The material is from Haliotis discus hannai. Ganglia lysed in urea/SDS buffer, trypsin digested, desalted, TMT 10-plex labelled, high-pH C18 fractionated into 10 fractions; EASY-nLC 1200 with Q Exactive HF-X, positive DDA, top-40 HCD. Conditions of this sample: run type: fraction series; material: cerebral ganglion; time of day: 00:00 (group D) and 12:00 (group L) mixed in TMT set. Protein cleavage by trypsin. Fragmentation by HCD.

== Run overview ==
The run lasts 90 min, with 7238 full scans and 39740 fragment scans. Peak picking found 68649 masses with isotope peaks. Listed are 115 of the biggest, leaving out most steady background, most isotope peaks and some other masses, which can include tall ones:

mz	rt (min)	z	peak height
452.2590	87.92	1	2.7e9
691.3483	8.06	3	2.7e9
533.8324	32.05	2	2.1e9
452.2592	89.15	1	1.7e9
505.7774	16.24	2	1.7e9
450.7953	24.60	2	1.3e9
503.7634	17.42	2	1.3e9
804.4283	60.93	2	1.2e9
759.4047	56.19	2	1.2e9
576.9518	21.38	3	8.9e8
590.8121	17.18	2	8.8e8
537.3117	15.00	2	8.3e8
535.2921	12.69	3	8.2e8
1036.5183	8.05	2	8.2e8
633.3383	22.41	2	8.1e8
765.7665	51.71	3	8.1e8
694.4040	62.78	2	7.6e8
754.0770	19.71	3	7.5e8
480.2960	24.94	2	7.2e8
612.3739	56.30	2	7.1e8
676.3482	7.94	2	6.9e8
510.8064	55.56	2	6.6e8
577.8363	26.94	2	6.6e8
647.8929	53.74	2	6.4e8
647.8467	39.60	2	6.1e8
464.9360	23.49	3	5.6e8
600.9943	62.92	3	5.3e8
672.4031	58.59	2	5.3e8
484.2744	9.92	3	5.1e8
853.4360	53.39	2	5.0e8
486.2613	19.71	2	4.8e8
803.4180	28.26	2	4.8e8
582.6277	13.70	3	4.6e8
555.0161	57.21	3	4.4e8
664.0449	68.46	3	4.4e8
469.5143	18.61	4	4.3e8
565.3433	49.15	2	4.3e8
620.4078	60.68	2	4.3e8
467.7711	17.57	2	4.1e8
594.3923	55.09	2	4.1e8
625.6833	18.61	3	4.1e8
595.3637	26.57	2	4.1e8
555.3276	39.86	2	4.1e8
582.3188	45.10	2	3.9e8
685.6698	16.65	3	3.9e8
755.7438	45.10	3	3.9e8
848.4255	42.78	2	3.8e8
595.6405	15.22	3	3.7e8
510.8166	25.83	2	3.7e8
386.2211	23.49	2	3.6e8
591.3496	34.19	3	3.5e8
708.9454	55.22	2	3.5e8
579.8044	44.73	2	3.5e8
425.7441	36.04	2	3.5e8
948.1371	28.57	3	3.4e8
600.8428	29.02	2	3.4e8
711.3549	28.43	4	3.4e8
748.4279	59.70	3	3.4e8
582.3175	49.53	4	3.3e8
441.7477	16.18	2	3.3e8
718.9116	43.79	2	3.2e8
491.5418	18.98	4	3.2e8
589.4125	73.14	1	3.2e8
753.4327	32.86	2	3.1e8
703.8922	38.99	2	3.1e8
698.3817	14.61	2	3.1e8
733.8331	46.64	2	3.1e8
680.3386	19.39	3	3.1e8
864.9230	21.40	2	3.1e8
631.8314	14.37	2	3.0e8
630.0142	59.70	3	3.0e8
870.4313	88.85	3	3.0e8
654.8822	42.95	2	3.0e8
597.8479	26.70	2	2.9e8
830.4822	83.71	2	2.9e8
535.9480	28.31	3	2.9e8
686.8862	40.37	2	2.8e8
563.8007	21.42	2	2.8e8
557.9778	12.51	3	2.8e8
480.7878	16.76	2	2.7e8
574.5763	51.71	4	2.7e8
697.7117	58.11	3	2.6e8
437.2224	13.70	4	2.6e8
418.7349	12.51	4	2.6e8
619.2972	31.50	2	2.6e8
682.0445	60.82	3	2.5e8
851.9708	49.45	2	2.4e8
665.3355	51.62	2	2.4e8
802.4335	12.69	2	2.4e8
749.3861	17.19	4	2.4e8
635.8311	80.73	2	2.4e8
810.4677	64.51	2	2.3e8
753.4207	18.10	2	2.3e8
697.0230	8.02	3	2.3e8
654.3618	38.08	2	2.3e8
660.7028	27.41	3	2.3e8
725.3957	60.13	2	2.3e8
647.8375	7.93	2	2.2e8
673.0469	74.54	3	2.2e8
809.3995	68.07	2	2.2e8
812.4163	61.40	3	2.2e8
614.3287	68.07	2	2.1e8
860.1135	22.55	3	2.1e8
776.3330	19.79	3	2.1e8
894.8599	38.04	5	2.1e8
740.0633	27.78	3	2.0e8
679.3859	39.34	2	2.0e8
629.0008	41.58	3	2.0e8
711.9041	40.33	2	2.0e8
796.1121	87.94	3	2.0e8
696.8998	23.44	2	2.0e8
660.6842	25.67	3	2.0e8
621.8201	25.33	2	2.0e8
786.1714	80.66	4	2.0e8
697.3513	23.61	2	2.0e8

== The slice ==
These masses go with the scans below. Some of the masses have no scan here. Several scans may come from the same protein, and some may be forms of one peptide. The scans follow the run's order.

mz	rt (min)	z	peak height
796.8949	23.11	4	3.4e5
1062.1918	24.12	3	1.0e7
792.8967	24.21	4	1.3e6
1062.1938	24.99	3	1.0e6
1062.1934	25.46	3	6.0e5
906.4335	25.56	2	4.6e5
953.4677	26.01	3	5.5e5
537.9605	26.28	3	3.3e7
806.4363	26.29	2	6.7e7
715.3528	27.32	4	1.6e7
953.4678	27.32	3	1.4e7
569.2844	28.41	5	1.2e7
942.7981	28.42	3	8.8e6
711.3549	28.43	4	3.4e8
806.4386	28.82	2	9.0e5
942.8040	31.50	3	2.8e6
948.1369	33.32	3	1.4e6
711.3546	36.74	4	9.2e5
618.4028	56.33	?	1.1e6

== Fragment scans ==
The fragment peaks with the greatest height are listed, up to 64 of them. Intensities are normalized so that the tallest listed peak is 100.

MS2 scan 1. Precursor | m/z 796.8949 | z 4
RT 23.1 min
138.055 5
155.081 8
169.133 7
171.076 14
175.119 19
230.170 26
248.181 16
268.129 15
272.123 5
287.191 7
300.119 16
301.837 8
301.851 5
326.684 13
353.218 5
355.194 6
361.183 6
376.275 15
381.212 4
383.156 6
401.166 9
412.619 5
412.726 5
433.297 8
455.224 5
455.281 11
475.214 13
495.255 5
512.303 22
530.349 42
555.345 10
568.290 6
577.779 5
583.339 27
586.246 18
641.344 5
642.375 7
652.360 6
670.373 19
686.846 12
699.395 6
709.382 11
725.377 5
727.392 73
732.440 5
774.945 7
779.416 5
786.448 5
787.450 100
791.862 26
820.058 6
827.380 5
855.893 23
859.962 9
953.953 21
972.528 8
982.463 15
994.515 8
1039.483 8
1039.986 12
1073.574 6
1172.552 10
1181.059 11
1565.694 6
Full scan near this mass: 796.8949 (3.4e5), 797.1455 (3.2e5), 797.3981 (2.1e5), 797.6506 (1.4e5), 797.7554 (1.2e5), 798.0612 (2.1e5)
Assignment: (+229.16)-GPAGASGPP(+15.99)GLNGPVGAP(+15.99)GNSGPP(+15.99)GPSGERGER
Posterior probability: 0.65
From: Type I collagen (A0A3G1ZIU1, Haliotis discus), if the peptide is right
Ions assigned: 175.12 (y1), 361.18 (y3), 577.78 (y11^2), 791.86 (y16^2), 827.38 (y17^2), 855.89 (y18^2), 953.95 (y20^2), 982.46 (y21^2), 1039.48 (y22^2), 1181.06 (y25^2), 820.06 (y26^3), 287.19 (b1), 455.28 (b3), 512.30 (b4), 583.34 (b5), 670.37 (b6), 727.39 (b7), 994.52 (b10), 1565.69 (y16-NH3), 1172.55 (y25-NH3^2), 652.36 (b6-H2O), 709.38 (b7-H2O), 555.35 (a5), 642.38 (a6), 699.40 (a7), 155.08 (int(GP)), 171.08 (int(P(+15.99)G)), 268.13 (int(GPP(+15.99))), 381.21 (int(PP(+15.99)GL)), 455.22 (int(P(+15.99)GLNG)), 495.26 (int(PP(+15.99)GLN)), 230.17 (tag ion), 1039.99 (y22^2 iso1)

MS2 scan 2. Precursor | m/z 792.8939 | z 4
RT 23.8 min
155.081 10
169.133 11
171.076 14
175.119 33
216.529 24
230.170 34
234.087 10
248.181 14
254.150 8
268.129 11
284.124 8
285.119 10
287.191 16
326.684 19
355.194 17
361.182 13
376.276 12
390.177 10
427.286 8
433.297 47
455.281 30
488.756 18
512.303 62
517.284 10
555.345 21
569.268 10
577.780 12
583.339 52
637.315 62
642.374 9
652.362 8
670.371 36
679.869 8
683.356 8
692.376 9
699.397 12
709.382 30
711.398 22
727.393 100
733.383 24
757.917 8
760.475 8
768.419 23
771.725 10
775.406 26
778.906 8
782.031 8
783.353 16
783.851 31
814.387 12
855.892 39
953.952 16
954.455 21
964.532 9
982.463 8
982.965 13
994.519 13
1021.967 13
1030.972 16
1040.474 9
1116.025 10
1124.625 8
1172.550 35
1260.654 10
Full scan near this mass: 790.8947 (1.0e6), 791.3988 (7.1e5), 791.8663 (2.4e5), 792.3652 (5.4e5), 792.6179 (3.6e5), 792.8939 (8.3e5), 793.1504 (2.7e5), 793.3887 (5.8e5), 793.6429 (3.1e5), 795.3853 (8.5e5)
Assignment: (+229.16)-GPAGASGPPGLNGPVGAP(+15.99)GNSGPP(+15.99)GPSGERGER
Posterior probability: 0.35
From: Type I collagen (A0A3G1ZIU1, Haliotis discus), if the peptide is right
Ions assigned: 175.12 (y1), 361.18 (y3), 517.28 (y4), 577.78 (y11^2), 855.89 (y18^2), 953.95 (y20^2), 982.46 (y21^2), 287.19 (b1), 455.28 (b3), 512.30 (b4), 583.34 (b5), 670.37 (b6), 727.39 (b7), 1040.47 (y10-NH3), 569.27 (y11-NH3^2), 783.35 (y16-NH3^2), 1030.97 (y22-NH3^2), 1116.03 (y24-NH3^2), 652.36 (b6-H2O), 709.38 (b7-H2O), 427.29 (a3), 555.35 (a5), 642.37 (a6), 699.40 (a7), 155.08 (int(GP)), 171.08 (int(P(+15.99)G)), 254.15 (int(GPV)), 268.13 (int(GPP(+15.99))), 285.12 (int(P(+15.99)GN)), 230.17 (tag ion), 954.46 (y20^2 iso1), 982.97 (y21^2 iso1)

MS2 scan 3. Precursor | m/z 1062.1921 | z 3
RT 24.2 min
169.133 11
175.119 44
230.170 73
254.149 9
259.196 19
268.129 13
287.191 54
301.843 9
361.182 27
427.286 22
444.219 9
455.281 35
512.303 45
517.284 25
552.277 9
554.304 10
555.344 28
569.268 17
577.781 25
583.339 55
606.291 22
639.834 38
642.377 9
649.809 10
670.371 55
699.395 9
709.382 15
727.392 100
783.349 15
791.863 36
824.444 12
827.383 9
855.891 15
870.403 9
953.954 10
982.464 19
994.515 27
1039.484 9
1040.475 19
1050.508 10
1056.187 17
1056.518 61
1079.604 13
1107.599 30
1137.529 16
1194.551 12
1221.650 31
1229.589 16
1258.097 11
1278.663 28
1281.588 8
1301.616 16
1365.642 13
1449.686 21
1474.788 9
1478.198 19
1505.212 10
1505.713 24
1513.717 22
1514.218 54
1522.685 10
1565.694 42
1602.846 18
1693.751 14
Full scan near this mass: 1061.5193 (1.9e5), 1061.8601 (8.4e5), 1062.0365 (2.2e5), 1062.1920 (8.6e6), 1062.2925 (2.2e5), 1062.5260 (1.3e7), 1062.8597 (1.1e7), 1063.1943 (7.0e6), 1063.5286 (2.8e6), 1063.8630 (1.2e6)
Assignment: (+229.16)-GPAGASGPP(+15.99)GLNGPVGAP(+15.99)GNSGPP(+15.99)GPSGERGER
Posterior probability: 0.70
From: Type I collagen (A0A3G1ZIU1, Haliotis discus), if the peptide is right
Ions assigned: 175.12 (y1), 361.18 (y3), 517.28 (y4), 444.22 (y8^2), 577.78 (y11^2), 606.29 (y12^2), 649.81 (y13^2), 791.86 (y16^2), 827.38 (y17^2), 855.89 (y18^2), 953.95 (y20^2), 982.46 (y21^2), 1039.48 (y22^2), 1229.59 (y26^2), 1258.10 (y27^2), 1301.62 (y28^2), 1365.64 (y30^2), 1449.69 (y32^2), 287.19 (b1), 455.28 (b3), 512.30 (b4), 583.34 (b5), 670.37 (b6), 727.39 (b7), 824.44 (b8), 994.52 (b10), 1107.60 (b11), 1221.65 (b12), 1278.66 (b13), 1474.79 (b15), 1602.85 (b17), 1505.71 (b32^2), 870.40 (y8-NH3), 1040.48 (y10-NH3), 1137.53 (y11-NH3), 569.27 (y11-NH3^2), 1194.55 (y12-NH3), 1281.59 (y13-NH3), 1565.69 (y16-NH3), 783.35 (y16-NH3^2), 1693.75 (y18-NH3), 709.38 (b7-H2O), 259.20 (a1), 427.29 (a3), 555.34 (a5), 642.38 (a6), 699.40 (a7), 1079.60 (a11), 1056.19 (precursor-H2O^3), 1056.52 (precursor-NH3^3), 254.15 (int(GPV)), 268.13 (int(GPP(+15.99))), 552.28 (int(PP(+15.99)GLNG)), 230.17 (tag ion)

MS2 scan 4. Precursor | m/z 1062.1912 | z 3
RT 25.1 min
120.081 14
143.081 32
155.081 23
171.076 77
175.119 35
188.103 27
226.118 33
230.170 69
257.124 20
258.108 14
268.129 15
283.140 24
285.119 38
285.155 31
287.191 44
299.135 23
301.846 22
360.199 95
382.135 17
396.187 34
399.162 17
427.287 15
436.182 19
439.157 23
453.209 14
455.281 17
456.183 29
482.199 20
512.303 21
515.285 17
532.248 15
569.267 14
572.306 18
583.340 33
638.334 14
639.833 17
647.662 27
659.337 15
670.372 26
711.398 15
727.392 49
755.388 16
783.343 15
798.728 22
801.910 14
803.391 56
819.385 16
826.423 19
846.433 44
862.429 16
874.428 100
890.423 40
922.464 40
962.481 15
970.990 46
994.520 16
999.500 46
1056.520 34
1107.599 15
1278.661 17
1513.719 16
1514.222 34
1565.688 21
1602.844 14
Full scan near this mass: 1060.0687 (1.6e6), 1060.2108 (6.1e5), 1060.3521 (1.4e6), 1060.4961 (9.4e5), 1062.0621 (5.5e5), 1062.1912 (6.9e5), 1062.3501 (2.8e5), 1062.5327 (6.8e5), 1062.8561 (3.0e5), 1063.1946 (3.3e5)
Assignment: (+229.16)-GPAGASGPP(+15.99)GLNGPVGAP(+15.99)GNSGPP(+15.99)GPSGERGER
Posterior probability: 0.30
From: Type I collagen (A0A3G1ZIU1, Haliotis discus), if the peptide is right
Ions assigned: 175.12 (y1), 287.19 (b1), 455.28 (b3), 512.30 (b4), 583.34 (b5), 670.37 (b6), 727.39 (b7), 994.52 (b10), 1107.60 (b11), 1278.66 (b13), 1602.84 (b17), 569.27 (y11-NH3^2), 1565.69 (y16-NH3), 783.34 (y16-NH3^2), 427.29 (a3), 1056.52 (precursor-NH3^3), 226.12 (int(PAG)), 268.13 (int(GPP(+15.99))), 285.12 (int(P(+15.99)GN)), 285.16 (int(GLN)), 299.14 (int(GAP(+15.99)G)), 230.17 (tag ion)

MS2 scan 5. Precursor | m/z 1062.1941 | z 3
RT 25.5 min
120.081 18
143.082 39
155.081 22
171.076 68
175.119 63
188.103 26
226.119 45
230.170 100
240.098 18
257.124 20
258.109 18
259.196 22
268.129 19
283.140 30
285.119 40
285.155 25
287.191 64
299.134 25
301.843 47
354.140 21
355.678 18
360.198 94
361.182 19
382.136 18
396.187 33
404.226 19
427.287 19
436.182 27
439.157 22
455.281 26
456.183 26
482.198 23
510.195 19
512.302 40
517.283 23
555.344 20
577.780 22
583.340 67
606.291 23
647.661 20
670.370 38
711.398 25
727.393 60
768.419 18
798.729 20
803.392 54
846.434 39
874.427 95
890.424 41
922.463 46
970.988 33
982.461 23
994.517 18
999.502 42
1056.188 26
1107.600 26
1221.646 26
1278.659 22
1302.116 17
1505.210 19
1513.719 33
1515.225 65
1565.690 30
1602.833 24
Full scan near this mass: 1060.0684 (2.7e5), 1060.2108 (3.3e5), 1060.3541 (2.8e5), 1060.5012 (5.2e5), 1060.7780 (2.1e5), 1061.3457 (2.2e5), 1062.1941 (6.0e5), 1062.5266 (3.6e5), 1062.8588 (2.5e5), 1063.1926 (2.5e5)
Assignment: (+229.16)-GPAGASGPP(+15.99)GLNGPVGAP(+15.99)GNSGPP(+15.99)GPSGERGER
Posterior probability: 0.60
From: Type I collagen (A0A3G1ZIU1, Haliotis discus), if the peptide is right
Ions assigned: 175.12 (y1), 361.18 (y3), 517.28 (y4), 577.78 (y11^2), 606.29 (y12^2), 982.46 (y21^2), 287.19 (b1), 455.28 (b3), 512.30 (b4), 583.34 (b5), 670.37 (b6), 727.39 (b7), 994.52 (b10), 1107.60 (b11), 1221.65 (b12), 1278.66 (b13), 1602.83 (b17), 1565.69 (y16-NH3), 259.20 (a1), 427.29 (a3), 555.34 (a5), 1056.19 (precursor-H2O^3), 226.12 (int(PAG)), 268.13 (int(GPP(+15.99))), 285.12 (int(P(+15.99)GN)), 285.16 (int(GLN)), 299.13 (int(GAP(+15.99)G)), 230.17 (tag ion)

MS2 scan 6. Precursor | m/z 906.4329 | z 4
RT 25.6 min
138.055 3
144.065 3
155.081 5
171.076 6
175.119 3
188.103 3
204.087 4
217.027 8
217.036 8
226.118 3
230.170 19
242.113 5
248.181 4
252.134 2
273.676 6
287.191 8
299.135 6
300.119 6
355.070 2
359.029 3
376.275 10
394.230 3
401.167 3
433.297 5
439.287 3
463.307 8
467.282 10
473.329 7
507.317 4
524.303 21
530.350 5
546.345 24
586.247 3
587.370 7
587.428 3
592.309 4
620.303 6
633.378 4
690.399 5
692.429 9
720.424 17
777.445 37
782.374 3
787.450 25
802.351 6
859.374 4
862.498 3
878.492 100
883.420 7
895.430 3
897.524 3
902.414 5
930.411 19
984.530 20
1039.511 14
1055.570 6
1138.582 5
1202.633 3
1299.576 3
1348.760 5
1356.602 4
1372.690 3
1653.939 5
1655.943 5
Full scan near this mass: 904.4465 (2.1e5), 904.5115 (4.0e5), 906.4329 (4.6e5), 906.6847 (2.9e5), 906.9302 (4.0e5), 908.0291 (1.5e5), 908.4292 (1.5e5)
Assignment: (+229.16)-GDNGNDGAP(+15.99)GQAGPPGPTGPAGYP(+15.99)GETGQPGSP(+15.99)GK(+229.16)
Posterior probability: 0.35
From: Type I collagen (A0A3G1ZIU1, Haliotis discus), if the peptide is right
Ions assigned: 376.28 (y1), 433.30 (y2), 546.35 (y3), 273.68 (y3^2), 633.38 (y4), 690.40 (y5), 787.45 (y6), 394.23 (y6^2), 1372.69 (y12), 287.19 (b1), 802.35 (b6), 859.37 (b7), 930.41 (b8), 1299.58 (b12), 1356.60 (b13), 1055.57 (y9-H2O), 902.41 (a8), 226.12 (int(AGP)), 242.11 (int(GAP(+15.99))), 252.13 (int(GPP)), 299.14 (int(P(+15.99)GQ)), 300.12 (int(P(+15.99)GE)), 401.17 (int(P(+15.99)GET)), 586.25 (int(P(+15.99)GETGQ)), 230.17 (tag ion)

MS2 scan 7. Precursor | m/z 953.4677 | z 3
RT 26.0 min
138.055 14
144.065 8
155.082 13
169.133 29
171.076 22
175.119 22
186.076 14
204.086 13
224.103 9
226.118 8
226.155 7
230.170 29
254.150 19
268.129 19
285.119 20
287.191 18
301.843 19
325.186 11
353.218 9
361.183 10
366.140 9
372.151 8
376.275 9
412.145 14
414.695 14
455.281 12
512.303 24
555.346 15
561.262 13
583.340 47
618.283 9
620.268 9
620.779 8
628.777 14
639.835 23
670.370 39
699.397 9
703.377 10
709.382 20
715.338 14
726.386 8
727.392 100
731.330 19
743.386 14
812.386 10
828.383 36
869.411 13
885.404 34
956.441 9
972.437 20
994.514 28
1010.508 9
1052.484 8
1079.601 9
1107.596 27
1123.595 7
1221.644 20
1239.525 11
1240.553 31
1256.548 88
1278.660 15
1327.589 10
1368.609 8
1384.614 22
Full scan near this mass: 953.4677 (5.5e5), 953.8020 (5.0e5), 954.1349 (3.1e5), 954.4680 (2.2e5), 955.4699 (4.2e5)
Assignment: (+229.16)-GPAGASGPP(+15.99)GLNGPVGAP(+15.99)GNSGPP(+15.99)GP(+15.99)SGER
Posterior probability: 0.65
From: Type I collagen (A0A3G1ZIU1, Haliotis discus), if the peptide is right
Ions assigned: 175.12 (y1), 361.18 (y3), 561.26 (y5), 618.28 (y6), 731.33 (y7), 828.38 (y8), 414.70 (y8^2), 885.40 (y9), 972.44 (y10), 1256.55 (y13), 628.78 (y13^2), 1327.59 (y14), 1384.61 (y15), 287.19 (b1), 455.28 (b3), 512.30 (b4), 583.34 (b5), 670.37 (b6), 727.39 (b7), 994.51 (b10), 1107.60 (b11), 1221.64 (b12), 1278.66 (b13), 1239.53 (y13-NH3), 620.27 (y13-NH3^2), 709.38 (b7-H2O), 555.35 (a5), 699.40 (a7), 1079.60 (a11), 155.08 (int(GP)), 171.08 (int(P(+15.99)G)), 226.12 (int(PAG)), 254.15 (int(GPV)), 268.13 (int(GPP(+15.99))), 285.12 (int(P(+15.99)GN)), 325.19 (int(PVGA)), 372.15 (int(P(+15.99)GNS)), 230.17 (tag ion)

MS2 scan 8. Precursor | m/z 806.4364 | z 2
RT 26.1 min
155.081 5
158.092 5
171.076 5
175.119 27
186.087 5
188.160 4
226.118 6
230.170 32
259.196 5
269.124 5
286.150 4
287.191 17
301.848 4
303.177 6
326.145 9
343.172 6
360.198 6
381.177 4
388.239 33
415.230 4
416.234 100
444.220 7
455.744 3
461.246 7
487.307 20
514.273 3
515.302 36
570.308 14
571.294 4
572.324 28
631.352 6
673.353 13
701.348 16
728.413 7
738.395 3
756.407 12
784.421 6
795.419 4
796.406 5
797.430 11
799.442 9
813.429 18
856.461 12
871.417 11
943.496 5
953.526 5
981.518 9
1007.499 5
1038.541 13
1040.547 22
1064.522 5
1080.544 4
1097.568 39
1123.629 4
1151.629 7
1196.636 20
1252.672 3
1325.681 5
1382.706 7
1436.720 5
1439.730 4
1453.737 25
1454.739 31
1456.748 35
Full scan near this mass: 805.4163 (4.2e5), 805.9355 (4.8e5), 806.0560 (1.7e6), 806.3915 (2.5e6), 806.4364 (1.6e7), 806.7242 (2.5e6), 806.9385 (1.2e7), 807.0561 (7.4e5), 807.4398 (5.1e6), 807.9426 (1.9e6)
Assignment: (+229.16)-GEVGPSGPAGLTGQR
Posterior probability: 0.99
From: Type I collagen (A0A3G1ZIU1, Haliotis discus)
Ions assigned: 175.12 (y1), 303.18 (y2), 360.20 (y3), 461.25 (y4), 631.35 (y6), 799.44 (y8), 856.46 (y9), 943.50 (y10), 1040.55 (y11), 1097.57 (y12), 1196.64 (y13), 1325.68 (y14), 287.19 (b1), 416.23 (b2), 515.30 (b3), 572.32 (b4), 756.41 (b6), 813.43 (b7), 981.52 (b9), 1038.54 (b10), 1151.63 (b11), 1252.67 (b12), 158.09 (y1-NH3), 286.15 (y2-NH3), 343.17 (y3-NH3), 444.22 (y4-NH3), 1080.54 (y12-NH3), 738.40 (b6-H2O), 795.42 (b7-H2O), 259.20 (a1), 388.24 (a2), 487.31 (a3), 728.41 (a6), 953.53 (a9), 1123.63 (a11), 797.43 (precursor-H2O^2), 155.08 (int(GP)), 186.09 (int(GQ)), 226.12 (int(GPA)), 230.17 (tag ion)

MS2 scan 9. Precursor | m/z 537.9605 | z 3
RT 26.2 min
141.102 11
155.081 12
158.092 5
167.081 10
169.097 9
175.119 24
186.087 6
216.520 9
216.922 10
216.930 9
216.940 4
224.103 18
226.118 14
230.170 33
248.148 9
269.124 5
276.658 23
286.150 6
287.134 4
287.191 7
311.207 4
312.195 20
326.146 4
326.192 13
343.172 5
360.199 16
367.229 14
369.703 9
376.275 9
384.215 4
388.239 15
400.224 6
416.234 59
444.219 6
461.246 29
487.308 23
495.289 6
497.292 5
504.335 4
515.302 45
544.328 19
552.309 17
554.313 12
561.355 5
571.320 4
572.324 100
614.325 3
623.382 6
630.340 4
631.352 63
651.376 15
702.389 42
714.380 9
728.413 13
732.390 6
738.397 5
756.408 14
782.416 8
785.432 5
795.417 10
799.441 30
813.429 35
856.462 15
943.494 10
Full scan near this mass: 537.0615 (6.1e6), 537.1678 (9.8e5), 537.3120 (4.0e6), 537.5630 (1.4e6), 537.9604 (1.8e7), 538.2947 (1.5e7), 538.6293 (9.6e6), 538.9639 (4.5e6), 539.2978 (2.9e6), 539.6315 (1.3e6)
The same neutral mass as scan 8, at another charge and at about the same time. Shared peaks include that scan's b7, y1, y3, y4, y6, y8, y9 and y10.
Assignment: (+229.16)-GEVGPSGPAGLTGQR
Posterior probability: 0.99
From: Type I collagen (A0A3G1ZIU1, Haliotis discus)
Ions assigned: 175.12 (y1), 360.20 (y3), 461.25 (y4), 631.35 (y6), 702.39 (y7), 799.44 (y8), 400.22 (y8^2), 856.46 (y9), 943.49 (y10), 287.19 (b1), 416.23 (b2), 515.30 (b3), 572.32 (b4), 756.41 (b6), 813.43 (b7), 158.09 (y1-NH3), 286.15 (y2-NH3), 343.17 (y3-NH3), 444.22 (y4-NH3), 614.33 (y6-NH3), 782.42 (y8-NH3), 497.29 (b3-H2O), 554.31 (b4-H2O), 738.40 (b6-H2O), 795.42 (b7-H2O), 388.24 (a2), 487.31 (a3), 544.33 (a4), 728.41 (a6), 785.43 (a7), 141.10 (int(PA-CO)), 155.08 (int(GP)), 169.10 (int(PA)), 186.09 (int(GQ)), 226.12 (int(GPA)), 269.12 (int(TGQ-H2O)), 287.13 (int(TGQ)), 230.17 (tag ion)

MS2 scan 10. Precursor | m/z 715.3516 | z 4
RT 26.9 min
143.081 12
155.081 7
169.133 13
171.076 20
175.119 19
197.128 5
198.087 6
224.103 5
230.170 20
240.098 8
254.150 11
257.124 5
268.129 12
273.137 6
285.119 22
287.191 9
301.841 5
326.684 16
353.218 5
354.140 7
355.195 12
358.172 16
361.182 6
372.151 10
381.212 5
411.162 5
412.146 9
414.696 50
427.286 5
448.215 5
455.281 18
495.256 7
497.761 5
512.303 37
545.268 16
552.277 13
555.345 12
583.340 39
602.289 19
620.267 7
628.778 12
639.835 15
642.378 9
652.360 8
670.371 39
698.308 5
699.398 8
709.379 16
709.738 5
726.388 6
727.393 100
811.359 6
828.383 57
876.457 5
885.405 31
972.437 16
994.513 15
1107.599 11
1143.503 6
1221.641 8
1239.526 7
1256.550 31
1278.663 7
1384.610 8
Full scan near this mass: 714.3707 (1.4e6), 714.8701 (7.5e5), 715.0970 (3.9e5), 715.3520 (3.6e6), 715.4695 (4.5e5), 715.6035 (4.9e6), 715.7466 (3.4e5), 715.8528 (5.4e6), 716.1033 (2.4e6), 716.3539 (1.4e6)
Assignment: (+229.16)-GPAGASGPP(+15.99)GLNGPVGAP(+15.99)GNSGP(+15.99)P(+15.99)GPSGER
Posterior probability: 0.70
From: Type I collagen (A0A3G1ZIU1, Haliotis discus), if the peptide is right
Ions assigned: 175.12 (y1), 361.18 (y3), 448.22 (y4), 545.27 (y5), 273.14 (y5^2), 602.29 (y6), 358.17 (y7^2), 828.38 (y8), 414.70 (y8^2), 885.41 (y9), 972.44 (y10), 1143.50 (y12), 1256.55 (y13), 628.78 (y13^2), 1384.61 (y15), 287.19 (b1), 455.28 (b3), 512.30 (b4), 583.34 (b5), 670.37 (b6), 727.39 (b7), 994.51 (b10), 1107.60 (b11), 1221.64 (b12), 1278.66 (b13), 698.31 (y7-NH3), 811.36 (y8-NH3), 1239.53 (y13-NH3), 620.27 (y13-NH3^2), 652.36 (b6-H2O), 709.38 (b7-H2O), 427.29 (a3), 555.35 (a5), 642.38 (a6), 699.40 (a7), 143.08 (int(P(+15.99)G-CO)), 155.08 (int(GP)), 169.13 (int(PV-CO)), 171.08 (int(P(+15.99)G)), 197.13 (int(PV)), 254.15 (int(GPV)), 268.13 (int(GPP(+15.99))), 285.12 (int(P(+15.99)GN)), 372.15 (int(P(+15.99)GNS)), 381.21 (int(PP(+15.99)GL)), 495.26 (int(PP(+15.99)GLN)), 552.28 (int(PP(+15.99)GLNG)), 230.17 (tag ion)

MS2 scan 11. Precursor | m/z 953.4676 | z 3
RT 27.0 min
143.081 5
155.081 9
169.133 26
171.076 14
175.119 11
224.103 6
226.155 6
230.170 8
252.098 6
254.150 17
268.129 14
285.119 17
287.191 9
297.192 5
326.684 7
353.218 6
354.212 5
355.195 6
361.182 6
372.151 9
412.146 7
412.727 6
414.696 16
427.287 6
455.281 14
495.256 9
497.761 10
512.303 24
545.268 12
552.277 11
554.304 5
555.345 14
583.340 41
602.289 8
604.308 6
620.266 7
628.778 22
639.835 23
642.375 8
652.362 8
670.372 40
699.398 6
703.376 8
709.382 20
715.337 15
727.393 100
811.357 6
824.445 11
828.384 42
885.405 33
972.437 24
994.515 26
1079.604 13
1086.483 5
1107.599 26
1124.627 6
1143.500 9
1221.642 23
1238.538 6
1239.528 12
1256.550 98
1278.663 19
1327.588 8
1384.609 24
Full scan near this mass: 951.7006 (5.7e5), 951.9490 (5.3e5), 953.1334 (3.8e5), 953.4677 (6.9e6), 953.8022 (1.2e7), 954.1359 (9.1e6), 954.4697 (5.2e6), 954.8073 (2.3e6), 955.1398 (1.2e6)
Assignment: (+229.16)-GPAGASGPP(+15.99)GLNGPVGAP(+15.99)GNSGP(+15.99)P(+15.99)GPSGER
Posterior probability: 0.75
From: Type I collagen (A0A3G1ZIU1, Haliotis discus), if the peptide is right
Ions assigned: 175.12 (y1), 361.18 (y3), 545.27 (y5), 602.29 (y6), 715.34 (y7), 828.38 (y8), 414.70 (y8^2), 885.41 (y9), 972.44 (y10), 1086.48 (y11), 1143.50 (y12), 1256.55 (y13), 628.78 (y13^2), 1327.59 (y14), 1384.61 (y15), 287.19 (b1), 455.28 (b3), 512.30 (b4), 583.34 (b5), 670.37 (b6), 727.39 (b7), 824.45 (b8), 994.52 (b10), 1107.60 (b11), 1221.64 (b12), 1278.66 (b13), 811.36 (y8-NH3), 1238.54 (y13-H2O), 1239.53 (y13-NH3), 620.27 (y13-NH3^2), 652.36 (b6-H2O), 709.38 (b7-H2O), 427.29 (a3), 555.35 (a5), 642.38 (a6), 699.40 (a7), 1079.60 (a11), 143.08 (int(P(+15.99)G-CO)), 155.08 (int(GP)), 171.08 (int(P(+15.99)G)), 254.15 (int(GPV)), 268.13 (int(GPP(+15.99))), 285.12 (int(P(+15.99)GN)), 372.15 (int(P(+15.99)GNS)), 495.26 (int(PP(+15.99)GLN)), 552.28 (int(PP(+15.99)GLNG)), 230.17 (tag ion)

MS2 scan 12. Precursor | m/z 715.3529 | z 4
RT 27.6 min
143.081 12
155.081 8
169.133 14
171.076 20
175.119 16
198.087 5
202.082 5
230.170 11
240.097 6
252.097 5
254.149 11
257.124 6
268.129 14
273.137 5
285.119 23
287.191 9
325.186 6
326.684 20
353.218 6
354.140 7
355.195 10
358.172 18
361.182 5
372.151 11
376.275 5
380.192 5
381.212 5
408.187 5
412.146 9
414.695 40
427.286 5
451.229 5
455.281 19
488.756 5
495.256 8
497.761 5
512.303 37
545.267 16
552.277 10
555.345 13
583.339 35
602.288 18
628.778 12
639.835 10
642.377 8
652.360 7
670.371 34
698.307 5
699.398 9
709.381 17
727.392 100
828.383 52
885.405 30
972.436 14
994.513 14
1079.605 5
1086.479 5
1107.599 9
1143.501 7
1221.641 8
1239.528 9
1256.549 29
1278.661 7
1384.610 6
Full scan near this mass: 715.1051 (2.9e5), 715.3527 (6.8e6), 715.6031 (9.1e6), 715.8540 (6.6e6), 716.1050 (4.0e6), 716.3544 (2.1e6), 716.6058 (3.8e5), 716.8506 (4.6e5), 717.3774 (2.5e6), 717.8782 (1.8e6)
Assignment: (+229.16)-GPAGASGPP(+15.99)GLNGPVGAP(+15.99)GNSGP(+15.99)P(+15.99)GPSGER
Posterior probability: 0.70
From: Type I collagen (A0A3G1ZIU1, Haliotis discus), if the peptide is right
Ions assigned: 175.12 (y1), 361.18 (y3), 545.27 (y5), 273.14 (y5^2), 602.29 (y6), 358.17 (y7^2), 828.38 (y8), 414.70 (y8^2), 885.41 (y9), 972.44 (y10), 1086.48 (y11), 1143.50 (y12), 1256.55 (y13), 628.78 (y13^2), 1384.61 (y15), 287.19 (b1), 455.28 (b3), 512.30 (b4), 583.34 (b5), 670.37 (b6), 727.39 (b7), 994.51 (b10), 1107.60 (b11), 1221.64 (b12), 1278.66 (b13), 698.31 (y7-NH3), 1239.53 (y13-NH3), 652.36 (b6-H2O), 709.38 (b7-H2O), 427.29 (a3), 555.35 (a5), 642.38 (a6), 699.40 (a7), 1079.61 (a11), 143.08 (int(P(+15.99)G-CO)), 155.08 (int(GP)), 171.08 (int(P(+15.99)G)), 202.08 (int(NS)), 254.15 (int(GPV)), 268.13 (int(GPP(+15.99))), 285.12 (int(P(+15.99)GN)), 325.19 (int(PVGA)), 372.15 (int(P(+15.99)GNS)), 381.21 (int(PP(+15.99)GL)), 495.26 (int(PP(+15.99)GLN)), 552.28 (int(PP(+15.99)GLNG)), 230.17 (tag ion)

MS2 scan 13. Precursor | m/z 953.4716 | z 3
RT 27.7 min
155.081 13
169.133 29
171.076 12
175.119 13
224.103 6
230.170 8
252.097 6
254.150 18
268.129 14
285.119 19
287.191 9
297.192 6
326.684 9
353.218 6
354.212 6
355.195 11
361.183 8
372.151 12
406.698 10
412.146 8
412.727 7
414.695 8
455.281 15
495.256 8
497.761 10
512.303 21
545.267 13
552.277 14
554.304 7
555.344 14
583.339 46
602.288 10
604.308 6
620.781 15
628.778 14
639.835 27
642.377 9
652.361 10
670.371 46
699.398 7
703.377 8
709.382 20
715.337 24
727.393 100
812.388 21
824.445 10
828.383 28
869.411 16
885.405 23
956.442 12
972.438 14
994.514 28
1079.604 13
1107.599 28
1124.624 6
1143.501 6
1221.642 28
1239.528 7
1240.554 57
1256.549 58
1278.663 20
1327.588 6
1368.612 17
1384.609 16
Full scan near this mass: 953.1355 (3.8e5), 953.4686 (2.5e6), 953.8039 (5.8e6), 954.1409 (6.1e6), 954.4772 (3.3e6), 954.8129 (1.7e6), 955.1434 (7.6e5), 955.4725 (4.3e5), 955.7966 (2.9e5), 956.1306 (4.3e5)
Assignment: (+229.16)-GPAGASGPP(+15.99)GLNGPVGAP(+15.99)GNSGP(+15.99)P(+15.99)GPSGER
Posterior probability: 0.75
From: Type I collagen (A0A3G1ZIU1, Haliotis discus), if the peptide is right
Ions assigned: 175.12 (y1), 361.18 (y3), 545.27 (y5), 602.29 (y6), 715.34 (y7), 828.38 (y8), 414.70 (y8^2), 885.41 (y9), 972.44 (y10), 1143.50 (y12), 1256.55 (y13), 628.78 (y13^2), 1327.59 (y14), 1384.61 (y15), 287.19 (b1), 455.28 (b3), 512.30 (b4), 583.34 (b5), 670.37 (b6), 727.39 (b7), 824.45 (b8), 994.51 (b10), 1107.60 (b11), 1221.64 (b12), 1278.66 (b13), 1239.53 (y13-NH3), 652.36 (b6-H2O), 709.38 (b7-H2O), 555.34 (a5), 642.38 (a6), 699.40 (a7), 1079.60 (a11), 155.08 (int(GP)), 171.08 (int(P(+15.99)G)), 254.15 (int(GPV)), 268.13 (int(GPP(+15.99))), 285.12 (int(P(+15.99)GN)), 372.15 (int(P(+15.99)GNS)), 495.26 (int(PP(+15.99)GLN)), 552.28 (int(PP(+15.99)GLNG)), 230.17 (tag ion)

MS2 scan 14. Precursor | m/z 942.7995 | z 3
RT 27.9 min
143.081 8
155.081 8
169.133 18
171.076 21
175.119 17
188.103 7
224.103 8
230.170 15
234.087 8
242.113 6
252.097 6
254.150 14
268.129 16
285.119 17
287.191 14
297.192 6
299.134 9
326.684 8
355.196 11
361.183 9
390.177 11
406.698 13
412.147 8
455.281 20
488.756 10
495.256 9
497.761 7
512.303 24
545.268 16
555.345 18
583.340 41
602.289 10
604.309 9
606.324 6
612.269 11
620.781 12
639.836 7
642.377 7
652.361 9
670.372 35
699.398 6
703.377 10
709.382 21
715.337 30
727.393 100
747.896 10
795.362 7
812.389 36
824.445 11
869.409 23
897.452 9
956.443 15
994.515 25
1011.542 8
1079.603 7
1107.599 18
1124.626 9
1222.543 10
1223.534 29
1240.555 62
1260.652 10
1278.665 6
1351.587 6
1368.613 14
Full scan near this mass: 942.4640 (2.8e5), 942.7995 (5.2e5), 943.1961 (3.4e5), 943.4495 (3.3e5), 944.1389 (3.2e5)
Assignment: (+229.16)-GPAGASGPP(+15.99)GLNGPVGAPGNSGPP(+15.99)GPSGER
Posterior probability: 0.30
Not ruled out: (+229.16)-GPAGASGPPGLNGPVGAP(+15.99)GNSGPP(+15.99)GPSGER, probability 0.10
The peaks do not settle the modification site.
From: Type I collagen (A0A3G1ZIU1, Haliotis discus), if the peptide is right
Ions assigned for the leading candidate: 175.12 (y1), 361.18 (y3), 545.27 (y5), 602.29 (y6), 715.34 (y7), 812.39 (y8), 406.70 (y8^2), 869.41 (y9), 956.44 (y10), 287.19 (b1), 455.28 (b3), 512.30 (b4), 583.34 (b5), 670.37 (b6), 727.39 (b7), 824.45 (b8), 994.52 (b10), 1107.60 (b11), 1278.67 (b13), 795.36 (y8-NH3), 652.36 (b6-H2O), 709.38 (b7-H2O), 1260.65 (b13-H2O), 555.35 (a5), 642.38 (a6), 699.40 (a7), 1079.60 (a11), 143.08 (int(P(+15.99)G-CO)), 155.08 (int(GP)), 171.08 (int(P(+15.99)G)), 224.10 (int(SGP-H2O)), 242.11 (int(SGP)), 254.15 (int(GPV)), 268.13 (int(GPP(+15.99))), 299.13 (int(GPSG)), 495.26 (int(PP(+15.99)GLN)), 230.17 (tag ion)

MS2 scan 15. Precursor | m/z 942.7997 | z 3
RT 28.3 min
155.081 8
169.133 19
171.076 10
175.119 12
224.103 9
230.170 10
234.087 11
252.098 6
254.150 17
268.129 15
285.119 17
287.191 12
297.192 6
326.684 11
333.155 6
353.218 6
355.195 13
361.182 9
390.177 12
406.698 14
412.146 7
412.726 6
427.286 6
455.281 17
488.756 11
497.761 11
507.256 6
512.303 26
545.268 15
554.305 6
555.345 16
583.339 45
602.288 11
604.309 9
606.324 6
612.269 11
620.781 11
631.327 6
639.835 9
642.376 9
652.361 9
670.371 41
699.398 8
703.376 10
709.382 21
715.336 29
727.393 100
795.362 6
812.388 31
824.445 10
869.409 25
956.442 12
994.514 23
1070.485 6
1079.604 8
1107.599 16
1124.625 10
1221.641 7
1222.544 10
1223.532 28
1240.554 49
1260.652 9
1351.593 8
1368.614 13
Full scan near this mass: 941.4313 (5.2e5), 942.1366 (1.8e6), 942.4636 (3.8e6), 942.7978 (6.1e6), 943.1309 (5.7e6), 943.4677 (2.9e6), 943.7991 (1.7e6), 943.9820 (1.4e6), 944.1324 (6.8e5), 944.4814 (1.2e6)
Assignment: (+229.16)-GPAGASGPP(+15.99)GLNGPVGAPGNSGPP(+15.99)GPSGER
Posterior probability: 0.35
From: Type I collagen (A0A3G1ZIU1, Haliotis discus), if the peptide is right
Ions assigned: 175.12 (y1), 361.18 (y3), 545.27 (y5), 602.29 (y6), 715.34 (y7), 812.39 (y8), 406.70 (y8^2), 869.41 (y9), 956.44 (y10), 1070.49 (y11), 287.19 (b1), 455.28 (b3), 512.30 (b4), 583.34 (b5), 670.37 (b6), 727.39 (b7), 824.45 (b8), 994.51 (b10), 1107.60 (b11), 1221.64 (b12), 795.36 (y8-NH3), 652.36 (b6-H2O), 709.38 (b7-H2O), 1260.65 (b13-H2O), 427.29 (a3), 555.35 (a5), 642.38 (a6), 699.40 (a7), 1079.60 (a11), 155.08 (int(GP)), 171.08 (int(P(+15.99)G)), 254.15 (int(GPV)), 268.13 (int(GPP(+15.99))), 230.17 (tag ion)

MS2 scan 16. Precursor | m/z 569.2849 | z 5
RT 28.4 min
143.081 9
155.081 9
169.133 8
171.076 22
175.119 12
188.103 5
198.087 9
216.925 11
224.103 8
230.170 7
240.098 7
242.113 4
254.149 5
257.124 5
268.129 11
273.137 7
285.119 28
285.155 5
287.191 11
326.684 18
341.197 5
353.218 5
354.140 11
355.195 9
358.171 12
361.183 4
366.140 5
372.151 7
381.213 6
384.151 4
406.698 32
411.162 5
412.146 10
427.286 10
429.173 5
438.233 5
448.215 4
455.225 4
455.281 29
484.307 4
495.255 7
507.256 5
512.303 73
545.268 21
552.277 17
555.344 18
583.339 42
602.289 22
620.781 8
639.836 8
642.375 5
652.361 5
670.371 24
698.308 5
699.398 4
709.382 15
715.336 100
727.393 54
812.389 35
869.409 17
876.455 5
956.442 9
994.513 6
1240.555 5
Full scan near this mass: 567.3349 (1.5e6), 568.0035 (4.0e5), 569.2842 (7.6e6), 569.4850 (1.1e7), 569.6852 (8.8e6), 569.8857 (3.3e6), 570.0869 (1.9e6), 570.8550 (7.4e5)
Assignment: (+229.16)-GPAGASGPP(+15.99)GLNGPVGAP(+15.99)GNSGPP(+15.99)GPSGER
Posterior probability: 0.70
From: Type I collagen (A0A3G1ZIU1, Haliotis discus), if the peptide is right
Ions assigned: 175.12 (y1), 361.18 (y3), 448.22 (y4), 545.27 (y5), 273.14 (y5^2), 602.29 (y6), 715.34 (y7), 358.17 (y7^2), 812.39 (y8), 406.70 (y8^2), 869.41 (y9), 956.44 (y10), 1240.56 (y13), 620.78 (y13^2), 287.19 (b1), 455.28 (b3), 512.30 (b4), 583.34 (b5), 670.37 (b6), 727.39 (b7), 994.51 (b10), 698.31 (y7-NH3), 652.36 (b6-H2O), 709.38 (b7-H2O), 427.29 (a3), 484.31 (a4), 555.34 (a5), 642.38 (a6), 699.40 (a7), 143.08 (int(P(+15.99)G-CO)), 155.08 (int(GP)), 171.08 (int(P(+15.99)G)), 224.10 (int(SGP-H2O)), 242.11 (int(SGP)), 254.15 (int(GPV)), 268.13 (int(GPP(+15.99))), 285.12 (int(P(+15.99)GN)), 285.16 (int(GLN)), 372.15 (int(P(+15.99)GNS)), 381.21 (int(PP(+15.99)GL)), 429.17 (int(P(+15.99)GNSG)), 438.23 (int(PVGAP(+15.99))), 455.23 (int(P(+15.99)GLNG)), 495.26 (int(PP(+15.99)GLN)), 552.28 (int(PP(+15.99)GLNG)), 230.17 (tag ion)

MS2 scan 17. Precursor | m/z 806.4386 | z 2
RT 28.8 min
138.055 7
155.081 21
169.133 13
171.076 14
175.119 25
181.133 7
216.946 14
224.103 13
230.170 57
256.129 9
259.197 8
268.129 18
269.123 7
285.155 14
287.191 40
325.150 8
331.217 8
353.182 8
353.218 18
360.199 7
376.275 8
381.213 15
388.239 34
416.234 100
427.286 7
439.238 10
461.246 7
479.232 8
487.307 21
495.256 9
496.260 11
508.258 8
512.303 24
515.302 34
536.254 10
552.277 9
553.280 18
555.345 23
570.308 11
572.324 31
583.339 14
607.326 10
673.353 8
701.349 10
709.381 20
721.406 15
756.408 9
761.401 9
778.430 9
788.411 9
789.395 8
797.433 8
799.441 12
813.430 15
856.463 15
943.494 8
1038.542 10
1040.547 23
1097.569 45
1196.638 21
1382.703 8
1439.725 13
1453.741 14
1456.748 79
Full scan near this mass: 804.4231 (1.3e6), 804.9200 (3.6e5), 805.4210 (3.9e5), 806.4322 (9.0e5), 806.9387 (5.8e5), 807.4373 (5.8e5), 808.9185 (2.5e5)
Same neutral mass as scan 9, at another charge, but 3 min later. Shared peaks include that scan's b6, b7, y1, y3, y4, y8, y9 and y10.
Assignment: (+229.16)-GEVGPSGPAGLTGQR
Posterior probability: 0.99
From: Type I collagen (A0A3G1ZIU1, Haliotis discus)
Ions assigned: 175.12 (y1), 360.20 (y3), 461.25 (y4), 799.44 (y8), 856.46 (y9), 943.49 (y10), 1040.55 (y11), 1097.57 (y12), 1196.64 (y13), 287.19 (b1), 416.23 (b2), 515.30 (b3), 572.32 (b4), 756.41 (b6), 813.43 (b7), 1038.54 (b10), 259.20 (a1), 388.24 (a2), 487.31 (a3), 797.43 (precursor-H2O^2), 155.08 (int(GP)), 230.17 (tag ion)

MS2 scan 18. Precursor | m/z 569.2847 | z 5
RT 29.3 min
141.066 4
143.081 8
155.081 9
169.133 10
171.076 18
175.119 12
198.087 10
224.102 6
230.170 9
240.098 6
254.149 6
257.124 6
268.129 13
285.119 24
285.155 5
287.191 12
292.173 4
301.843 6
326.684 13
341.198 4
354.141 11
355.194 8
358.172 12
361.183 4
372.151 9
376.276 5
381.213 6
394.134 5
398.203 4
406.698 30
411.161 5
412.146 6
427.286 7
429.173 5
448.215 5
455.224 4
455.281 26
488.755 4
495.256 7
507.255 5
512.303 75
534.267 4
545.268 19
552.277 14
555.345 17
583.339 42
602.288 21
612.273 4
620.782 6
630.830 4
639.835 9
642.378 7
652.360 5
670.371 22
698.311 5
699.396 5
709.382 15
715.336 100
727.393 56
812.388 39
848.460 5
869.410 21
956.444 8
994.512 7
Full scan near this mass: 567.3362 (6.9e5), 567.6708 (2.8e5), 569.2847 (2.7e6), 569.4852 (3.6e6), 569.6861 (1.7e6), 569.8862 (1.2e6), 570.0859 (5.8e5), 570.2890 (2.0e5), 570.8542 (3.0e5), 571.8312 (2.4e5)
Assignment: (+229.16)-GPAGASGPP(+15.99)GLNGPVGAP(+15.99)GNSGPP(+15.99)GPSGER
Posterior probability: 0.65
From: Type I collagen (A0A3G1ZIU1, Haliotis discus), if the peptide is right
Ions assigned: 175.12 (y1), 361.18 (y3), 448.22 (y4), 545.27 (y5), 602.29 (y6), 715.34 (y7), 358.17 (y7^2), 812.39 (y8), 406.70 (y8^2), 869.41 (y9), 956.44 (y10), 620.78 (y13^2), 287.19 (b1), 455.28 (b3), 512.30 (b4), 583.34 (b5), 670.37 (b6), 727.39 (b7), 994.51 (b10), 698.31 (y7-NH3), 612.27 (y13-NH3^2), 652.36 (b6-H2O), 709.38 (b7-H2O), 427.29 (a3), 555.35 (a5), 642.38 (a6), 699.40 (a7), 143.08 (int(P(+15.99)G-CO)), 155.08 (int(GP)), 171.08 (int(P(+15.99)G)), 254.15 (int(GPV)), 268.13 (int(GPP(+15.99))), 285.12 (int(P(+15.99)GN)), 285.16 (int(GLN)), 372.15 (int(P(+15.99)GNS)), 381.21 (int(PP(+15.99)GL)), 398.20 (int(P(+15.99)GLN)), 429.17 (int(P(+15.99)GNSG)), 455.22 (int(P(+15.99)GLNG)), 495.26 (int(PP(+15.99)GLN)), 552.28 (int(PP(+15.99)GLNG)), 230.17 (tag ion)

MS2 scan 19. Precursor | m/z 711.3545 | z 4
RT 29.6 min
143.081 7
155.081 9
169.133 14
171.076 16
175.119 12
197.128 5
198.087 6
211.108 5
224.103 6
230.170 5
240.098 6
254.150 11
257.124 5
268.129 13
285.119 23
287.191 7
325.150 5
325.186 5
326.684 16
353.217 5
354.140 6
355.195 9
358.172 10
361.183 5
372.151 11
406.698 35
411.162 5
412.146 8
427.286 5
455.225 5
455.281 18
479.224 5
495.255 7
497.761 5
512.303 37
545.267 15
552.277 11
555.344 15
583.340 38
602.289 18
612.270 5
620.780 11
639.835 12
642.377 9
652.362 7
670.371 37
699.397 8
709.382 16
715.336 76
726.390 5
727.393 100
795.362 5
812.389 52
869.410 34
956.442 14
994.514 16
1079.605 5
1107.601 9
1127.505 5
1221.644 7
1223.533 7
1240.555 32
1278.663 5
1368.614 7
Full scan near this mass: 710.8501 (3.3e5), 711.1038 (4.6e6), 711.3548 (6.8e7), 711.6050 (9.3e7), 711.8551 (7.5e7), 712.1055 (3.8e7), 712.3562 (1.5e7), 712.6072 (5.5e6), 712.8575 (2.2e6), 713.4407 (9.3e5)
Assignment: (+229.16)-GPAGASGPP(+15.99)GLNGPVGAP(+15.99)GNSGPP(+15.99)GPSGER
Posterior probability: 0.70
From: Type I collagen (A0A3G1ZIU1, Haliotis discus), if the peptide is right
Ions assigned: 175.12 (y1), 361.18 (y3), 545.27 (y5), 602.29 (y6), 715.34 (y7), 358.17 (y7^2), 812.39 (y8), 406.70 (y8^2), 869.41 (y9), 956.44 (y10), 1127.51 (y12), 1240.56 (y13), 620.78 (y13^2), 1368.61 (y15), 287.19 (b1), 455.28 (b3), 512.30 (b4), 583.34 (b5), 670.37 (b6), 727.39 (b7), 994.51 (b10), 1107.60 (b11), 1221.64 (b12), 1278.66 (b13), 795.36 (y8-NH3), 1223.53 (y13-NH3), 612.27 (y13-NH3^2), 652.36 (b6-H2O), 709.38 (b7-H2O), 427.29 (a3), 555.34 (a5), 642.38 (a6), 699.40 (a7), 1079.61 (a11), 143.08 (int(P(+15.99)G-CO)), 155.08 (int(GP)), 169.13 (int(PV-CO)), 171.08 (int(P(+15.99)G)), 197.13 (int(PV)), 211.11 (int(PP(+15.99))), 254.15 (int(GPV)), 268.13 (int(GPP(+15.99))), 285.12 (int(P(+15.99)GN)), 325.15 (int(GPP(+15.99)G)), 325.19 (int(PVGA)), 372.15 (int(P(+15.99)GNS)), 455.23 (int(P(+15.99)GLNG)), 495.26 (int(PP(+15.99)GLN)), 552.28 (int(PP(+15.99)GLNG)), 230.17 (tag ion)

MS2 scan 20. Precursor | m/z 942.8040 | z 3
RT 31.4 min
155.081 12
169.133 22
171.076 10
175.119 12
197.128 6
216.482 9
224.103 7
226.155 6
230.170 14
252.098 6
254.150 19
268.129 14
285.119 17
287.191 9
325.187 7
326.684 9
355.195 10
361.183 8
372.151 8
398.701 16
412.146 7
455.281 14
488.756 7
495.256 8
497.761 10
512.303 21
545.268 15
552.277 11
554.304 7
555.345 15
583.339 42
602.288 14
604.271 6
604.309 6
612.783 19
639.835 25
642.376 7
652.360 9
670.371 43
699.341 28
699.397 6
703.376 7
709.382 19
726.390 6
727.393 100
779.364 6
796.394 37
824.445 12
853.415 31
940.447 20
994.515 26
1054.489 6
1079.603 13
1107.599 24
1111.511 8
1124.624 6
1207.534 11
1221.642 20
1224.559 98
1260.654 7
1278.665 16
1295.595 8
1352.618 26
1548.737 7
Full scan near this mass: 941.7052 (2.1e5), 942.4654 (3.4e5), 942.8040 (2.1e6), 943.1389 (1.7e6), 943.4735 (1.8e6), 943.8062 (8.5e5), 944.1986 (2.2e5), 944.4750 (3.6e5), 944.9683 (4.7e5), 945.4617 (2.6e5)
Assignment: (+229.16)-GPAGASGPP(+15.99)GLNGPVGAP(+15.99)GNSGPPGPSGER
Posterior probability: 0.75
From: Type I collagen (A0A3G1ZIU1, Haliotis discus), if the peptide is right
Ions assigned: 175.12 (y1), 361.18 (y3), 545.27 (y5), 602.29 (y6), 699.34 (y7), 796.39 (y8), 398.70 (y8^2), 853.42 (y9), 940.45 (y10), 1054.49 (y11), 1111.51 (y12), 1224.56 (y13), 612.78 (y13^2), 1295.60 (y14), 1352.62 (y15), 1548.74 (y17), 287.19 (b1), 455.28 (b3), 512.30 (b4), 583.34 (b5), 670.37 (b6), 727.39 (b7), 824.45 (b8), 994.52 (b10), 1107.60 (b11), 1221.64 (b12), 1278.67 (b13), 779.36 (y8-NH3), 1207.53 (y13-NH3), 604.27 (y13-NH3^2), 652.36 (b6-H2O), 709.38 (b7-H2O), 1260.65 (b13-H2O), 555.35 (a5), 642.38 (a6), 699.40 (a7), 1079.60 (a11), 155.08 (int(GP)), 169.13 (int(PV-CO)), 171.08 (int(P(+15.99)G)), 197.13 (int(PV)), 254.15 (int(GPV)), 268.13 (int(GPP(+15.99))), 285.12 (int(P(+15.99)GN)), 325.19 (int(PVGA)), 372.15 (int(P(+15.99)GNS)), 495.26 (int(PP(+15.99)GLN)), 552.28 (int(PP(+15.99)GLNG)), 230.17 (tag ion)

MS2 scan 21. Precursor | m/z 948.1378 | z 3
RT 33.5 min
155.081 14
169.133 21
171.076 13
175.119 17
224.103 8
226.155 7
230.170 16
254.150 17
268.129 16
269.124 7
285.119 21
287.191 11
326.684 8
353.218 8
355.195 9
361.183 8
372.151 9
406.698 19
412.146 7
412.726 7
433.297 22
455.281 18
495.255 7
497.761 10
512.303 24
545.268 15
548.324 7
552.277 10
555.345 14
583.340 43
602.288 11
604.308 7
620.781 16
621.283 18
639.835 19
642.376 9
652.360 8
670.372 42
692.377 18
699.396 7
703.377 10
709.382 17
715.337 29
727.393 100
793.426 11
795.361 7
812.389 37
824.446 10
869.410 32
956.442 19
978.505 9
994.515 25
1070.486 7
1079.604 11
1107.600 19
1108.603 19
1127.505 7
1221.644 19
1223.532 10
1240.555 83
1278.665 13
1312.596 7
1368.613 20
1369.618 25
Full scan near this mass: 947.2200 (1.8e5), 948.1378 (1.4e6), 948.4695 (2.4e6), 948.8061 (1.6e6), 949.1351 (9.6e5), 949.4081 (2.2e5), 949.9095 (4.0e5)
Assignment: (+229.16)-GPAGASGPP(+15.99)GLNGPVGAP(+15.99)GNSGPP(+15.99)GPSGER
Posterior probability: 0.75
From: Type I collagen (A0A3G1ZIU1, Haliotis discus), if the peptide is right
Ions assigned: 175.12 (y1), 361.18 (y3), 545.27 (y5), 602.29 (y6), 715.34 (y7), 812.39 (y8), 406.70 (y8^2), 869.41 (y9), 956.44 (y10), 1070.49 (y11), 1127.51 (y12), 1240.56 (y13), 620.78 (y13^2), 1368.61 (y15), 287.19 (b1), 455.28 (b3), 512.30 (b4), 583.34 (b5), 670.37 (b6), 727.39 (b7), 824.45 (b8), 994.52 (b10), 1107.60 (b11), 1221.64 (b12), 1278.67 (b13), 795.36 (y8-NH3), 1223.53 (y13-NH3), 652.36 (b6-H2O), 709.38 (b7-H2O), 555.35 (a5), 642.38 (a6), 699.40 (a7), 1079.60 (a11), 155.08 (int(GP)), 171.08 (int(P(+15.99)G)), 254.15 (int(GPV)), 268.13 (int(GPP(+15.99))), 269.12 (int(NGP)), 285.12 (int(P(+15.99)GN)), 372.15 (int(P(+15.99)GNS)), 495.26 (int(PP(+15.99)GLN)), 552.28 (int(PP(+15.99)GLNG)), 230.17 (tag ion), 621.28 (y13^2 iso1), 1108.60 (b11 iso1), 1369.62 (y15 iso1)

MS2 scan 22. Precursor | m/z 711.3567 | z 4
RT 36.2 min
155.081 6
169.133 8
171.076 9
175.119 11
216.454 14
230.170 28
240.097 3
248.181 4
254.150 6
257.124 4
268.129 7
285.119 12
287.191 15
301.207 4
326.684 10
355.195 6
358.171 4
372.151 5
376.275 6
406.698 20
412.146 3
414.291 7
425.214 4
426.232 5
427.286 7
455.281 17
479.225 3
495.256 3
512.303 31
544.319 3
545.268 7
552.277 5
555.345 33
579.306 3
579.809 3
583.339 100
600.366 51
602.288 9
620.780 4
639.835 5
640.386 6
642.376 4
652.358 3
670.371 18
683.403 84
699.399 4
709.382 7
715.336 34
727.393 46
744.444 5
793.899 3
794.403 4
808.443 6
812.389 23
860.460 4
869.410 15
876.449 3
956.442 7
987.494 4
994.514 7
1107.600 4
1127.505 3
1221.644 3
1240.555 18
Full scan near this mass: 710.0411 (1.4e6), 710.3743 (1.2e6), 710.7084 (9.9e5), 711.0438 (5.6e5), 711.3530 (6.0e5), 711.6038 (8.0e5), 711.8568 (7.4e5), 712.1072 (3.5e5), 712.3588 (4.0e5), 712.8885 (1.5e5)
Assignment: (+229.16)-GPAGASGPP(+15.99)GLNGPVGAP(+15.99)GNSGPP(+15.99)GPSGER
Posterior probability: 0.70
From: Type I collagen (A0A3G1ZIU1, Haliotis discus), if the peptide is right
Ions assigned: 175.12 (y1), 545.27 (y5), 602.29 (y6), 715.34 (y7), 358.17 (y7^2), 812.39 (y8), 406.70 (y8^2), 869.41 (y9), 956.44 (y10), 1127.51 (y12), 1240.56 (y13), 620.78 (y13^2), 287.19 (b1), 455.28 (b3), 512.30 (b4), 583.34 (b5), 670.37 (b6), 727.39 (b7), 994.51 (b10), 1107.60 (b11), 1221.64 (b12), 652.36 (b6-H2O), 709.38 (b7-H2O), 427.29 (a3), 555.35 (a5), 642.38 (a6), 699.40 (a7), 155.08 (int(GP)), 171.08 (int(P(+15.99)G)), 254.15 (int(GPV)), 268.13 (int(GPP(+15.99))), 285.12 (int(P(+15.99)GN)), 372.15 (int(P(+15.99)GNS)), 495.26 (int(PP(+15.99)GLN)), 552.28 (int(PP(+15.99)GLNG)), 230.17 (tag ion)

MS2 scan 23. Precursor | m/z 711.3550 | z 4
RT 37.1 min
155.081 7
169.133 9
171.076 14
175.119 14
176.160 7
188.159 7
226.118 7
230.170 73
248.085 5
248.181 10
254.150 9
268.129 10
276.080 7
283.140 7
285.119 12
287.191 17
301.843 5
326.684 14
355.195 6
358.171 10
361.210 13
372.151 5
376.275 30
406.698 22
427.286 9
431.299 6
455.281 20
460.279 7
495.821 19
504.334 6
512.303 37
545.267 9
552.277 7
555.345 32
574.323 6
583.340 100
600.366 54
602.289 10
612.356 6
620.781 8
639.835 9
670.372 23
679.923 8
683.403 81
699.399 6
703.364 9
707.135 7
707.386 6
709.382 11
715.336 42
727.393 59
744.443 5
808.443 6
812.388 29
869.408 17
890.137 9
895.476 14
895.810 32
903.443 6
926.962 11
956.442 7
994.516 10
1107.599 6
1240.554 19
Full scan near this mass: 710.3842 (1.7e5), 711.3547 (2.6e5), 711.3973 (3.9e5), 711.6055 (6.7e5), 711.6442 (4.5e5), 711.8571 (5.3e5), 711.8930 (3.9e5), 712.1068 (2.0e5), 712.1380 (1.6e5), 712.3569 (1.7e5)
Assignment: (+229.16)-GPAGASGPP(+15.99)GLNGPVGAP(+15.99)GNSGPP(+15.99)GPSGER
Posterior probability: 0.70
From: Type I collagen (A0A3G1ZIU1, Haliotis discus), if the peptide is right
Ions assigned: 175.12 (y1), 545.27 (y5), 602.29 (y6), 715.34 (y7), 358.17 (y7^2), 812.39 (y8), 406.70 (y8^2), 869.41 (y9), 956.44 (y10), 1240.55 (y13), 620.78 (y13^2), 287.19 (b1), 455.28 (b3), 512.30 (b4), 583.34 (b5), 670.37 (b6), 727.39 (b7), 994.52 (b10), 1107.60 (b11), 709.38 (b7-H2O), 427.29 (a3), 555.35 (a5), 699.40 (a7), 155.08 (int(GP)), 171.08 (int(P(+15.99)G)), 226.12 (int(PAG)), 254.15 (int(GPV)), 268.13 (int(GPP(+15.99))), 285.12 (int(P(+15.99)GN)), 372.15 (int(P(+15.99)GNS)), 552.28 (int(PP(+15.99)GLNG)), 230.17 (tag ion)

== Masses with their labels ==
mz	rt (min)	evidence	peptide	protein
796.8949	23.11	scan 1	(+229.16)-GPAGASGPP(+15.99)GLNGPVGAP(+15.99)GNSGPP(+15.99)GPSGERGER (uncertain)	Type I collagen (A0A3G1ZIU1), if the peptide is right
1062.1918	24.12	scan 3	(+229.16)-GPAGASGPP(+15.99)GLNGPVGAP(+15.99)GNSGPP(+15.99)GPSGERGER (uncertain)	Type I collagen (A0A3G1ZIU1), if the peptide is right
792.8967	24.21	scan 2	(+229.16)-GPAGASGPPGLNGPVGAP(+15.99)GNSGPP(+15.99)GPSGERGER (only a guess)	Type I collagen (A0A3G1ZIU1), if the peptide is right
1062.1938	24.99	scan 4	(+229.16)-GPAGASGPP(+15.99)GLNGPVGAP(+15.99)GNSGPP(+15.99)GPSGERGER (only a guess)	Type I collagen (A0A3G1ZIU1), if the peptide is right
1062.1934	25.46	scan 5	(+229.16)-GPAGASGPP(+15.99)GLNGPVGAP(+15.99)GNSGPP(+15.99)GPSGERGER (uncertain)	Type I collagen (A0A3G1ZIU1), if the peptide is right
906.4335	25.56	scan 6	(+229.16)-GDNGNDGAP(+15.99)GQAGPPGPTGPAGYP(+15.99)GETGQPGSP(+15.99)GK(+229.16) (only a guess)	Type I collagen (A0A3G1ZIU1), if the peptide is right
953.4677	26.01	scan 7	(+229.16)-GPAGASGPP(+15.99)GLNGPVGAP(+15.99)GNSGPP(+15.99)GP(+15.99)SGER (uncertain)	Type I collagen (A0A3G1ZIU1), if the peptide is right
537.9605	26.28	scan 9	(+229.16)-GEVGPSGPAGLTGQR	Type I collagen (A0A3G1ZIU1)
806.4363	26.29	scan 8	(+229.16)-GEVGPSGPAGLTGQR	Type I collagen (A0A3G1ZIU1)
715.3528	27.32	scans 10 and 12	(+229.16)-GPAGASGPP(+15.99)GLNGPVGAP(+15.99)GNSGP(+15.99)P(+15.99)GPSGER (uncertain)	Type I collagen (A0A3G1ZIU1), if the peptide is right
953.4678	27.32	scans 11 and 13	(+229.16)-GPAGASGPP(+15.99)GLNGPVGAP(+15.99)GNSGP(+15.99)P(+15.99)GPSGER (uncertain)	Type I collagen (A0A3G1ZIU1), if the peptide is right
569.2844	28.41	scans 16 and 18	(+229.16)-GPAGASGPP(+15.99)GLNGPVGAP(+15.99)GNSGPP(+15.99)GPSGER (uncertain)	Type I collagen (A0A3G1ZIU1), if the peptide is right
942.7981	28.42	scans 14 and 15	(+229.16)-GPAGASGPP(+15.99)GLNGPVGAPGNSGPP(+15.99)GPSGER (only a guess)	Type I collagen (A0A3G1ZIU1), if the peptide is right
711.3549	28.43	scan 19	(+229.16)-GPAGASGPP(+15.99)GLNGPVGAP(+15.99)GNSGPP(+15.99)GPSGER (uncertain)	Type I collagen (A0A3G1ZIU1), if the peptide is right
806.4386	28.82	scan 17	(+229.16)-GEVGPSGPAGLTGQR	Type I collagen (A0A3G1ZIU1)
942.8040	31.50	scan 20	(+229.16)-GPAGASGPP(+15.99)GLNGPVGAP(+15.99)GNSGPPGPSGER (uncertain)	Type I collagen (A0A3G1ZIU1), if the peptide is right
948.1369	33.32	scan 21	(+229.16)-GPAGASGPP(+15.99)GLNGPVGAP(+15.99)GNSGPP(+15.99)GPSGER (uncertain)	Type I collagen (A0A3G1ZIU1), if the peptide is right
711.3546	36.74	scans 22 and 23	(+229.16)-GPAGASGPP(+15.99)GLNGPVGAP(+15.99)GNSGPP(+15.99)GPSGER (uncertain)	Type I collagen (A0A3G1ZIU1), if the peptide is right
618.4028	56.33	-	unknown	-